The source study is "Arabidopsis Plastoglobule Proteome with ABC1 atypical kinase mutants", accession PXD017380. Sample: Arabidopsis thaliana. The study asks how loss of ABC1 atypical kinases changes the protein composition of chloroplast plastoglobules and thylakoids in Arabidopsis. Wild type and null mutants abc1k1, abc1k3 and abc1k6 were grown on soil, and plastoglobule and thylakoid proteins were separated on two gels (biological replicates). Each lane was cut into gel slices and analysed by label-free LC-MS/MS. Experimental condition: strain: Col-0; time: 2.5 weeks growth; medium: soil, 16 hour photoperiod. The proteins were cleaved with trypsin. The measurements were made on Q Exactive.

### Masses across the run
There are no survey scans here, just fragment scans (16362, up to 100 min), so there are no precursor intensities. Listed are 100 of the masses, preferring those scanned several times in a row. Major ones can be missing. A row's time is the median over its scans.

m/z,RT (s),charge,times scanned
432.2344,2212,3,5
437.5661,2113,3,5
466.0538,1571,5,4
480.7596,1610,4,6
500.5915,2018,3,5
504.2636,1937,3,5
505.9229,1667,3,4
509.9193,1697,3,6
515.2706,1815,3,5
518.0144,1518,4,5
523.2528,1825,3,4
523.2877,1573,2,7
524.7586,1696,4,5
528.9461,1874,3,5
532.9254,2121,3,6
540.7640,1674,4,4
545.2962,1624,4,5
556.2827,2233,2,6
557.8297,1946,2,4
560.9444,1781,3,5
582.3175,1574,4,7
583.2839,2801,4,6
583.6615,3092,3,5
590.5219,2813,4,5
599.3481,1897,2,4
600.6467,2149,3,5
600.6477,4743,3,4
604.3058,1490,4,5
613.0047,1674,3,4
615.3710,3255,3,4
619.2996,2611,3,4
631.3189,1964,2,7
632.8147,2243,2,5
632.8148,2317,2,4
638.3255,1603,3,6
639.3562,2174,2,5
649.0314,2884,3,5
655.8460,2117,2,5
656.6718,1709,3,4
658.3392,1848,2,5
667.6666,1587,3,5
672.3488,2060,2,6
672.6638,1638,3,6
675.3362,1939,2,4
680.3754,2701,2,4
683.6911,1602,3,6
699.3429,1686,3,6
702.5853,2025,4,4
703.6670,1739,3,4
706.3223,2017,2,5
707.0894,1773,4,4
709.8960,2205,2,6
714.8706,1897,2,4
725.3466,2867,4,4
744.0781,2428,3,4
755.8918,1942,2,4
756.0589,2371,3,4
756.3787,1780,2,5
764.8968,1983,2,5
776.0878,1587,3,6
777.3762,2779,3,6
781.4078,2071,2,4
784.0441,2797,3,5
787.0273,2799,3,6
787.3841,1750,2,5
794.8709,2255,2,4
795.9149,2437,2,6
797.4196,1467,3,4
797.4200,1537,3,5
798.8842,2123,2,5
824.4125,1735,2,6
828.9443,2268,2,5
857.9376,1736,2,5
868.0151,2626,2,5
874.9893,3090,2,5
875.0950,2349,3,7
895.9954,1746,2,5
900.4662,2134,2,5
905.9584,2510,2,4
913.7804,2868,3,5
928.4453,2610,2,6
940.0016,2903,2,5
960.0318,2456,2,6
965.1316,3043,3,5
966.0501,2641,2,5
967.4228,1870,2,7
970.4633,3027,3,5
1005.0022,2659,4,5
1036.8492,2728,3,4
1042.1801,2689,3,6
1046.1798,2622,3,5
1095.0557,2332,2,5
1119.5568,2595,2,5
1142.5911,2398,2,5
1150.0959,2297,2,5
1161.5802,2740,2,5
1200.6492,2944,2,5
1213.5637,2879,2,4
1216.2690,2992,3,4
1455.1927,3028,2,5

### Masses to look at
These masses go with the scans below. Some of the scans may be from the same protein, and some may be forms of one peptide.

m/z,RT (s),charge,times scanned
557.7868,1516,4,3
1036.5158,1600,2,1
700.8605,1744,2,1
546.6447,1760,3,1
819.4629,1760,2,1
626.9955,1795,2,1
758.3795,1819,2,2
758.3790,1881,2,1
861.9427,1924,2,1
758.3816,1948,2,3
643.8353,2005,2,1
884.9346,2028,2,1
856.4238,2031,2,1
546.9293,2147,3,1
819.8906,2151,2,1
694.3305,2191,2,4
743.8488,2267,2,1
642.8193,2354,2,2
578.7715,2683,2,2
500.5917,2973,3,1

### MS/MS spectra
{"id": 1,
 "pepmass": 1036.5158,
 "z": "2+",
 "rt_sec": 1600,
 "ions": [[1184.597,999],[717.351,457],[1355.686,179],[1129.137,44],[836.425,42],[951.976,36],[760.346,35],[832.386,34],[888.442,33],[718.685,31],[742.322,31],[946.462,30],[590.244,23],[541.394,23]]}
Sequence: AVTETEEKPAALDPSSEAAR [high, 90%]
Assigned peaks: y12 at 1184.597, y7 at 717.351, b13 at 1355.686, y16(2+) at 836.425, b7 at 760.346, y8 at 832.386, b8 at 888.442, b7-H2O at 742.322

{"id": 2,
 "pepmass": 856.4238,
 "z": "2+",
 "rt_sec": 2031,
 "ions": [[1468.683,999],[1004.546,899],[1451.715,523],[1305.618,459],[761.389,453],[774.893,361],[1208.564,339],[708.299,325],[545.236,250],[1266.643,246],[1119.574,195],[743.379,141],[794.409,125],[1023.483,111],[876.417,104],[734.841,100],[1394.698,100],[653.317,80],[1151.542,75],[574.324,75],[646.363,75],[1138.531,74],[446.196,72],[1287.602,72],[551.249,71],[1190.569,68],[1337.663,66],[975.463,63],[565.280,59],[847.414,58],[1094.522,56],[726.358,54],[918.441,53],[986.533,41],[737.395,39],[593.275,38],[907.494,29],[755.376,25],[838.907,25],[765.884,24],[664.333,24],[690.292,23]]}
Sequence: YPGGAFDPLGYSKDPK [very high, 99%]
Assigned peaks: b14 at 1468.683, y9 at 1004.546, y14 at 1451.715, y15(2+) at 774.893, b7 at 708.299, internal PGGAFD at 545.236, y11 at 1266.643, y10 at 1119.574, y7 at 794.409, b14(2+) at 734.841, y13 at 1394.698, y5 at 574.324, internal PLGYSK at 646.363, b11 at 1138.531, y12 at 1337.663, b10 at 975.463, a6 at 565.280, prec-H2O(2+) at 847.414, y14(2+) at 726.358, b9 at 918.441, y9-H2O at 986.533, y6 at 737.395, b6 at 593.275, y8 at 907.494, y15-H2O(2+) at 765.884, b7-H2O at 690.292

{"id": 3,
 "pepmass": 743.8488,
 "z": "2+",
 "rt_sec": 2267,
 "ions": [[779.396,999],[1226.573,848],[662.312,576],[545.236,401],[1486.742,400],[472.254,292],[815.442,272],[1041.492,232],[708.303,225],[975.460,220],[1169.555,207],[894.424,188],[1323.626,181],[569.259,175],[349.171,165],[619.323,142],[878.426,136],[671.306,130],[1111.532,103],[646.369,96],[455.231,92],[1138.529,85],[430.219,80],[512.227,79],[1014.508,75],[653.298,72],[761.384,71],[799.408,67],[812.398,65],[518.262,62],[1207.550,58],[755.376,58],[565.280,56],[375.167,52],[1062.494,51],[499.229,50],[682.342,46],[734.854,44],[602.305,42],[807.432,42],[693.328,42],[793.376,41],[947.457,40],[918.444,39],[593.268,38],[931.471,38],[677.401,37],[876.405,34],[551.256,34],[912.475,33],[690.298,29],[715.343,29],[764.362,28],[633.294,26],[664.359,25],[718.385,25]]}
Against scan 2, the neutral mass is about 225.15 Da lighter. The peaks in common include scan 2's b6, b7, b9, b10 and b11. Moved by the same mass: that scan's y5 to 349.171 (y3 here), y7 to 569.259 (y5 here), y8 to 682.342 (y6 here), y9 to 779.396 (y7 here), y10 to 894.424 (y8 here).
Sequence: YPGGAFDPLGYSKD [very high, 99%]
Assigned peaks: y7 at 779.396, y12 at 1226.573, y13(2+) at 662.312, internal PGGAFD at 545.236, y9 at 1041.492, b7 at 708.303, b10 at 975.460, y11 at 1169.555, y8 at 894.424, y13 at 1323.626, y5 at 569.259, y3 at 349.171, b11 at 1138.529, y7-H2O at 761.384, internal PLGYS at 518.262, b12-H2O at 1207.550, a6 at 565.280, b4 at 375.167, y6 at 682.342, b9 at 918.444, b6 at 593.268, y8-H2O at 876.405, b7-H2O at 690.298

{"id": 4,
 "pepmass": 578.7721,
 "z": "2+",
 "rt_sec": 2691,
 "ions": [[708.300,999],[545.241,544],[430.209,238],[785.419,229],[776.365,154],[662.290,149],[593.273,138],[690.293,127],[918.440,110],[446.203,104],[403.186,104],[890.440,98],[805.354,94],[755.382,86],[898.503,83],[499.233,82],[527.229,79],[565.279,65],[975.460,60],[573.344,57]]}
Relative to scan 3, this peptide measures about 330.15 Da lighter. The peaks in common include scan 3's b6, b7, b9 and b10.
Sequence: YPGGAFDPLGY [high, 95%]
Assigned peaks: b7 at 708.300, internal PGGAF at 430.209, b6 at 593.273, b7-H2O at 690.293, b9 at 918.440, b5 at 446.203, a9 at 890.440, b8 at 805.354, a6 at 565.279, b10 at 975.460

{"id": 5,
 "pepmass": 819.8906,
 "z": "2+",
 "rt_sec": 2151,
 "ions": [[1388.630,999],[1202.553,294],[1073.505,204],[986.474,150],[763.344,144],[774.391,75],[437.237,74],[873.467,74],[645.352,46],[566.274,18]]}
Sequence: IHWESPDEGWIGGR [very high, 99%]
Assigned peaks: y12 at 1388.630, y11 at 1202.553, y10 at 1073.505, y9 at 986.474, y13(2+) at 763.344, y7 at 774.391, b3 at 437.237, y6 at 645.352, b4 at 566.274

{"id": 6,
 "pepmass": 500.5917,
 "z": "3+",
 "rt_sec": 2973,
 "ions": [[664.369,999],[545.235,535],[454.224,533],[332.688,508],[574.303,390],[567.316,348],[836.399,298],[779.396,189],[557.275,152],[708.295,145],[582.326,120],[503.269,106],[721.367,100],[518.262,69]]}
Sequence: KYPGGAFDPLGYSK [high, 90%]
Assigned peaks: y6 at 664.369, internal PGGAFD at 545.235, y4 at 454.224, y6(2+) at 332.688, b6 at 574.303, y5 at 567.316, b8 at 836.399, y7 at 779.396, b6-NH3 at 557.275, b5 at 503.269, b7 at 721.367, internal PLGYS at 518.262

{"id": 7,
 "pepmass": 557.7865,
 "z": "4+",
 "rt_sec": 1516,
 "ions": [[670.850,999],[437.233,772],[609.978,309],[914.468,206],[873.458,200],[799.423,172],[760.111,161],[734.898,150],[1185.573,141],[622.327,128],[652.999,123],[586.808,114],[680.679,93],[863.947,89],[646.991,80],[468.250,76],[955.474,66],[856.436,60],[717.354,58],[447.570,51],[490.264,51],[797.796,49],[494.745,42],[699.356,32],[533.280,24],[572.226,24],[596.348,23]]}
Sequence: AVTETEEKPAALDPSSEAARR [very high, 99%]
Assigned peaks: y13(2+) at 670.850, y8(2+) at 437.233, y17(3+) at 609.978, y17(2+) at 914.468, y8 at 873.458, y15(2+) at 799.423, y14(2+) at 734.898, y12(2+) at 622.327, y18(3+) at 652.999, y11(2+) at 586.808, y16(2+) at 863.947, internal PAALD at 468.250, y8-NH3 at 856.436, y13(3+) at 447.570, y14(3+) at 490.264, y9(2+) at 494.745, y15(3+) at 533.280

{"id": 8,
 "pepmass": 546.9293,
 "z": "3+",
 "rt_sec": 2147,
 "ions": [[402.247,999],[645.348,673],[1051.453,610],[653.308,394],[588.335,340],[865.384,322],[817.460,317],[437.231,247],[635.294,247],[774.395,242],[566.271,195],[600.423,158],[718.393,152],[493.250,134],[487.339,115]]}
Same neutral mass as scan 5, in a different charge state and at about the same time. Recurring here: scan 5's b3, b4, y6 and y7.
Sequence: IHWESPDEGWIGGR [very high, 99%]
Assigned peaks: y4 at 402.247, y6 at 645.348, b9 at 1051.453, b5 at 653.308, b7 at 865.384, b3 at 437.231, b5-H2O at 635.294, y7 at 774.395, b4 at 566.271

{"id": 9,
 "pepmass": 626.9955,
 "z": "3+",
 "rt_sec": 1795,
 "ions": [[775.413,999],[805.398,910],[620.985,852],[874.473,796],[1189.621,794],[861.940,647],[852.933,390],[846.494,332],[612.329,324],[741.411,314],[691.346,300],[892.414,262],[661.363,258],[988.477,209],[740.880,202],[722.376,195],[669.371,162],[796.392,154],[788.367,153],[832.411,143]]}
Sequence: LREVYNVLSDEETRR [very high, 99%]
Assigned peaks: b6 at 775.413, y13(2+) at 805.398, prec-H2O(3+) at 620.985, b7 at 874.473, b10 at 1189.621, b14(2+) at 852.933, y11(2+) at 691.346, y7 at 892.414, b5 at 661.363, y8-NH3 at 988.477, y12(2+) at 740.880, y13-H2O(2+) at 796.392, y6-NH3 at 788.367

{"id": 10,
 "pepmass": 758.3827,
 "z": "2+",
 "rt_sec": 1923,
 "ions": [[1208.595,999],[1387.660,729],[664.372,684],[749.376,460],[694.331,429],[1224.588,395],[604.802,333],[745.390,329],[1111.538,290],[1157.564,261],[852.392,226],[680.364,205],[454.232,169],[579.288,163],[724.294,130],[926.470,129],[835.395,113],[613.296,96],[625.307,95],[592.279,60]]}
Sequence: KYP[Oxidation]GGAFDPLGYSK [very low, 30%]
Assigned peaks: y13 at 1387.660, y6 at 664.372, prec-H2O(2+) at 749.376, y13(2+) at 694.331, y12 at 1224.588, y11 at 1111.538, b8 at 852.392, y4 at 454.232, y8 at 926.470

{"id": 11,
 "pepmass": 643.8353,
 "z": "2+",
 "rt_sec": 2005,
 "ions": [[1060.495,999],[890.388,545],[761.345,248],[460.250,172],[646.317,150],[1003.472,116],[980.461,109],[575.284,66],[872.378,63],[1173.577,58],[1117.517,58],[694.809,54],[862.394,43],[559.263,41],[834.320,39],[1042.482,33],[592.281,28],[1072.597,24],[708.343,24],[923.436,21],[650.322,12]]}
Sequence: LLGIEDADTPSR [very high, 99%]
Assigned peaks: y10 at 1060.495, y8 at 890.388, y7 at 761.345, y4 at 460.250, y6 at 646.317, y9 at 1003.472, y5 at 575.284, y8-H2O at 872.378, y11 at 1173.577, y10-H2O at 1042.482

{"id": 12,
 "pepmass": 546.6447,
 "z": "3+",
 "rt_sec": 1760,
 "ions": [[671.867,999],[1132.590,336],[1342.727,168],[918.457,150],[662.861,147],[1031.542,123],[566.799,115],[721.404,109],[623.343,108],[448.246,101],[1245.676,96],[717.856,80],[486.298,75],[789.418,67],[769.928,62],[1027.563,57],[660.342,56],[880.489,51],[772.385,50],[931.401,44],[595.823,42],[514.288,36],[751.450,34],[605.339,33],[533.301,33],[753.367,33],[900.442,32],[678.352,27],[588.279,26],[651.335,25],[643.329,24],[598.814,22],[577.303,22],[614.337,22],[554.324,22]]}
Sequence: VPVPLTLEQQEKEK [very high, 99%]
Assigned peaks: y11(2+) at 671.867, y9 at 1132.590, y11 at 1342.727, y7 at 918.457, y11-H2O(2+) at 662.861, y8 at 1031.542, y9(2+) at 566.799, y12(2+) at 721.404, y10(2+) at 623.343, y11(3+) at 448.246, y10 at 1245.676, y6 at 789.418, y13(2+) at 769.928, y6-NH3 at 772.385, y4 at 533.301, y7-H2O at 900.442, y10-H2O(2+) at 614.337, internal PLTLE at 554.324

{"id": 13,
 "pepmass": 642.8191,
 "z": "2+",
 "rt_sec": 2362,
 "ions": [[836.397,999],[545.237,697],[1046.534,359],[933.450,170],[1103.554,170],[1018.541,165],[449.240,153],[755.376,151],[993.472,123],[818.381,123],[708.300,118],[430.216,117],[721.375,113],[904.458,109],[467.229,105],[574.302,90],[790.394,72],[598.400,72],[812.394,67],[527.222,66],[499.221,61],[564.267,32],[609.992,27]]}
Compared with scan 4, this peptide measures about 128.09 Da heavier. Shifted by that mass: scan 4's b5 to 574.302 (b6 here), b6 to 721.375 (b7 here), b7 to 836.397 (b8 here), b8 to 933.450 (b9 here), b9 to 1046.534 (b10 here).
Sequence: KYPGGAFDPLGY [very high, 99%]
Assigned peaks: b8 at 836.397, internal PGGAFD at 545.237, b10 at 1046.534, b9 at 933.450, b11 at 1103.554, a10 at 1018.541, y4 at 449.240, y10 at 993.472, b8-H2O at 818.381, b7 at 721.375, b9(2+) at 467.229, b6 at 574.302, y5 at 564.267

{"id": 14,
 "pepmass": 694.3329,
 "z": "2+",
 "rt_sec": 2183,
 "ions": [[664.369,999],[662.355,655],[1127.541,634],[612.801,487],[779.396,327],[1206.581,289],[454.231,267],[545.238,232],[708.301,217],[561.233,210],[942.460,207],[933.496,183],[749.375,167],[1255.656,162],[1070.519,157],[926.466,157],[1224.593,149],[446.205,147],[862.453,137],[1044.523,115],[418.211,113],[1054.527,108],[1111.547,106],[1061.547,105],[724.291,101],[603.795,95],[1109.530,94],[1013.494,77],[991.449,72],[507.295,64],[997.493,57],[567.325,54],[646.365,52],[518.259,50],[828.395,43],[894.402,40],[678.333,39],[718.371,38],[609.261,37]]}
Sequence: no reliable match

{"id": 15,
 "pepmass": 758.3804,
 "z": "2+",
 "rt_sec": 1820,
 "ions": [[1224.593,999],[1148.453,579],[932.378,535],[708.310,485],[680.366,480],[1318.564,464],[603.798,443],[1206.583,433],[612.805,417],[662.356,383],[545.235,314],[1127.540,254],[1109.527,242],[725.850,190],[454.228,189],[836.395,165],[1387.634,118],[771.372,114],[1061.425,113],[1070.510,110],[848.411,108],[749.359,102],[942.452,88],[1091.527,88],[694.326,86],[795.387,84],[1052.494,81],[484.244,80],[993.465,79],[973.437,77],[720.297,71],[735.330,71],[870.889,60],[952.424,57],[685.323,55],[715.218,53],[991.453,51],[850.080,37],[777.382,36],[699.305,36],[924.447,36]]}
Compared with scan 6, this peptide measures about 15.99 Da heavier. Shared peaks include that scan's b8 and y4. Shifted by that mass: that scan's y6 to 680.366, y7 to 795.387.
Sequence: KYPGGAFDP[Oxidation]LGYSK [moderate, 75%]
Assigned peaks: y12 at 1224.593, y6 at 680.366, y12-H2O(2+) at 603.798, y12-H2O at 1206.583, y12(2+) at 612.805, y6-H2O at 662.356, internal PGGAFD at 545.235, y11 at 1127.540, y11-H2O at 1109.527, y4 at 454.228, b8 at 836.395, y13 at 1387.634, y10 at 1070.510, prec-H2O(2+) at 749.359, y8 at 942.452, y13(2+) at 694.326, y7 at 795.387, y10-H2O at 1052.494, b13(2+) at 685.323, y7-H2O at 777.382, y8-H2O at 924.447

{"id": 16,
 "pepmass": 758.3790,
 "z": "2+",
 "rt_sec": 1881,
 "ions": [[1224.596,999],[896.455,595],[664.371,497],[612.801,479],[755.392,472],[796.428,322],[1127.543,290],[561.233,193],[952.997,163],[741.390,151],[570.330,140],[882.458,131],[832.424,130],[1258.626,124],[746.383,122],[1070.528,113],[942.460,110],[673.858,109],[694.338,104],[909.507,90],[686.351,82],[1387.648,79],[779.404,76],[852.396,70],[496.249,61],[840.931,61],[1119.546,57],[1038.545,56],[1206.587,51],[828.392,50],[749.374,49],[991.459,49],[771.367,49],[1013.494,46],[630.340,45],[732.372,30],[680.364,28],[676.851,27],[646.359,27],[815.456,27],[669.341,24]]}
Sequence: none found

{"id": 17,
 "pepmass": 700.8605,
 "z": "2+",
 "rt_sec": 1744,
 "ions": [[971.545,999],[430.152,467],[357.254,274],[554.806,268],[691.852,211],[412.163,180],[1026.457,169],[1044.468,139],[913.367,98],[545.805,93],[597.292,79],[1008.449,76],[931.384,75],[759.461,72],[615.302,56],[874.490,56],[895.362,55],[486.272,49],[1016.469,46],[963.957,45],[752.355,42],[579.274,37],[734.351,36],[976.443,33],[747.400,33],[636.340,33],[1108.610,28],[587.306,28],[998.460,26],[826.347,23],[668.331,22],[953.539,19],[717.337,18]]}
Sequence: EYHPDTTSLPLK [very high, 99%]
Assigned peaks: y9 at 971.545, y3 at 357.254, y10(2+) at 554.806, prec-H2O(2+) at 691.852, b3-H2O at 412.163, b9-H2O at 1026.457, b9 at 1044.468, b8-H2O at 913.367, y10-H2O(2+) at 545.805, b8 at 931.384, y7 at 759.461, internal PDTTSL at 615.302, y8 at 874.490, y9(2+) at 486.272, a9 at 1016.469, y11(2+) at 636.340, y10 at 1108.610, b7-H2O at 826.347, y9-H2O at 953.539

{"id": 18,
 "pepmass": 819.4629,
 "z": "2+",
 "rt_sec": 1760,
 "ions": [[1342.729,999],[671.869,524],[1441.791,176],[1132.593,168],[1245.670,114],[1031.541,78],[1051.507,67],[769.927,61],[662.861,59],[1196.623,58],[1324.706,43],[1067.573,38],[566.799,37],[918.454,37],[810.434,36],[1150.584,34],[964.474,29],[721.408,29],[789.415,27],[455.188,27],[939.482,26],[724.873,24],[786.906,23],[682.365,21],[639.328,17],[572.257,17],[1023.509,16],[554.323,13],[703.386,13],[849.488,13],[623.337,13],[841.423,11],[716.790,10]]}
Same neutral mass as scan 12, at another charge and at about the same time. Shared peaks include scan 12's y9, y9(2+), y10, y10(2+), y11, y11(2+), y12(2+) and y13(2+).
Sequence: VPVPLTLEQQEKEK [very high, 99%]
Assigned peaks: y11 at 1342.729, y11(2+) at 671.869, y12 at 1441.791, y9 at 1132.593, y10 at 1245.670, y8 at 1031.541, y13(2+) at 769.927, y11-H2O(2+) at 662.861, y11-H2O at 1324.706, y9(2+) at 566.799, y7 at 918.454, y12(2+) at 721.408, y6 at 789.415, internal PLTLE at 554.323, y10(2+) at 623.337

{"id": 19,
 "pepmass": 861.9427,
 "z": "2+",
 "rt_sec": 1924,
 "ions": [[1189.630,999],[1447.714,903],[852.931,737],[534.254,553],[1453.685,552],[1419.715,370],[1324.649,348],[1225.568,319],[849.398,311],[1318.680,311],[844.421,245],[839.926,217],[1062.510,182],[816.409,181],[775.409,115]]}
Sequence: LREVYNVLSDEETR [very high, 99%]
Assigned peaks: b10 at 1189.630, b12 at 1447.714, prec-H2O(2+) at 852.931, y4 at 534.254, y12 at 1453.685, a12 at 1419.715, y11 at 1324.649, y10 at 1225.568, y7 at 849.398, b11 at 1318.680, y9 at 1062.510, b6 at 775.409

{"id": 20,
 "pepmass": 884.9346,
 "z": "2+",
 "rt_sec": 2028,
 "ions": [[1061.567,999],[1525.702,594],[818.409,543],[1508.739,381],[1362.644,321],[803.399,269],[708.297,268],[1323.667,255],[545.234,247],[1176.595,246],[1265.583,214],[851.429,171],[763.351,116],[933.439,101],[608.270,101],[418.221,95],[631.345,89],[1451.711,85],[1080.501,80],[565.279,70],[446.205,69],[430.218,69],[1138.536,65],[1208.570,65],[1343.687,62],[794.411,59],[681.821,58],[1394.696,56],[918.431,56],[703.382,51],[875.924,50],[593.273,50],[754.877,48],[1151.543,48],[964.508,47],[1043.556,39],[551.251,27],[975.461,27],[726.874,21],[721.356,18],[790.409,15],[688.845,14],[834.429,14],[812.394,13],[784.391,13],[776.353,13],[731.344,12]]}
Against scan 2, this peptide measures about 57.02 Da heavier. Recurring here: that scan's b6, b7, b9, b10 and b11. Shifted by that mass, divided by the ion's charge: scan 2's b14 to 1525.702, b14(2+) to 763.351, y5 to 631.345, y6 to 794.411, y7 to 851.429.
Sequence: YPGGAFDPLGYSK[Carbamidomethyl]DPK [moderate, 70%]
Assigned peaks: y9 at 1061.567, b14 at 1525.702, y14 at 1508.739, y15(2+) at 803.399, b7 at 708.297, y11 at 1323.667, internal PGGAFD at 545.234, y10 at 1176.595, y7 at 851.429, b14(2+) at 763.351, y5 at 631.345, y13 at 1451.711, a6 at 565.279, b5 at 446.205, b11 at 1138.536, y6 at 794.411, y12 at 1394.696, b9 at 918.431, internal PLGYSK[Carbamidomethyl] at 703.382, prec-H2O(2+) at 875.924, b6 at 593.273, y14(2+) at 754.877, y8 at 964.508, y9-H2O at 1043.556, internal YSK[Carbamidomethyl]D at 551.251, b10 at 975.461, y12-H2O(2+) at 688.845

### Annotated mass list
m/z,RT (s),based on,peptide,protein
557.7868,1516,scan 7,AVTETEEKPAALDPSSEAARR,Clustered mitochondria protein homolog (A0A7G2EQQ3)
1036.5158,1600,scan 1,AVTETEEKPAALDPSSEAAR,Clustered mitochondria protein homolog (A0A7G2EQQ3)
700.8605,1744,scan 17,EYHPDTTSLPLK,ndhT
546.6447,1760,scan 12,VPVPLTLEQQEKEK,Y3IP1
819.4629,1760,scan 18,VPVPLTLEQQEKEK,Y3IP1
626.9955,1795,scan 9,LREVYNVLSDEETRR,ndhT
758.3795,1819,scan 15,KYPGGAFDP[Oxidation]LGYSK (uncertain),"LHCA1, if the peptide is right"
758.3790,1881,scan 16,unlabelled,-
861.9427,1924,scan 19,LREVYNVLSDEETR,ndhT
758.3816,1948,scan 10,KYP[Oxidation]GGAFDPLGYSK (only a guess),"LHCA1, if the peptide is right"
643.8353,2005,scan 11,LLGIEDADTPSR,Y3IP1
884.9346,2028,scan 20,YPGGAFDPLGYSK[Carbamidomethyl]DPK (uncertain),"LHCA1, if the peptide is right"
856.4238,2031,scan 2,YPGGAFDPLGYSKDPK,LHCA1
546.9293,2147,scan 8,IHWESPDEGWIGGR,ndhT
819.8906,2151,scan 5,IHWESPDEGWIGGR,ndhT
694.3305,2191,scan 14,unlabelled,-
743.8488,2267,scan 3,YPGGAFDPLGYSKD,LHCA1
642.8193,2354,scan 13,KYPGGAFDPLGY,LHCA1
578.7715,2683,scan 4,YPGGAFDPLGY,LHCA1
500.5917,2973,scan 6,KYPGGAFDPLGYSK,LHCA1

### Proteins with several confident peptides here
- Scans 1 and 7: 2 peptides of Clustered mitochondria protein homolog (AT9943_LOCUS13402, A0A7G2EQQ3). These scans cover residues 1438-1458 of its 1634 residues.
- Scans 2, 3, 4, 6 and 13: 5 peptides of Chlorophyll a-b binding protein 6, chloroplastic (LHCA1, Q01667). These scans cover residues 166-182 of its 241 residues. Scans 10, 15 and 20 may belong here too.
- Scans 5, 8, 9, 17 and 19: 4 peptides of NAD(P)H-quinone oxidoreductase subunit T, chloroplastic (ndhT, Q9SMS0). These scans cover residues 63-76, 132-143 and 152-166 of its 249 residues.
- Scans 11, 12 and 18: 2 peptides of Ycf3-interacting protein 1, chloroplastic (Y3IP1, Q9LU01). These scans cover residues 74-87 and 148-159 of its 280 residues.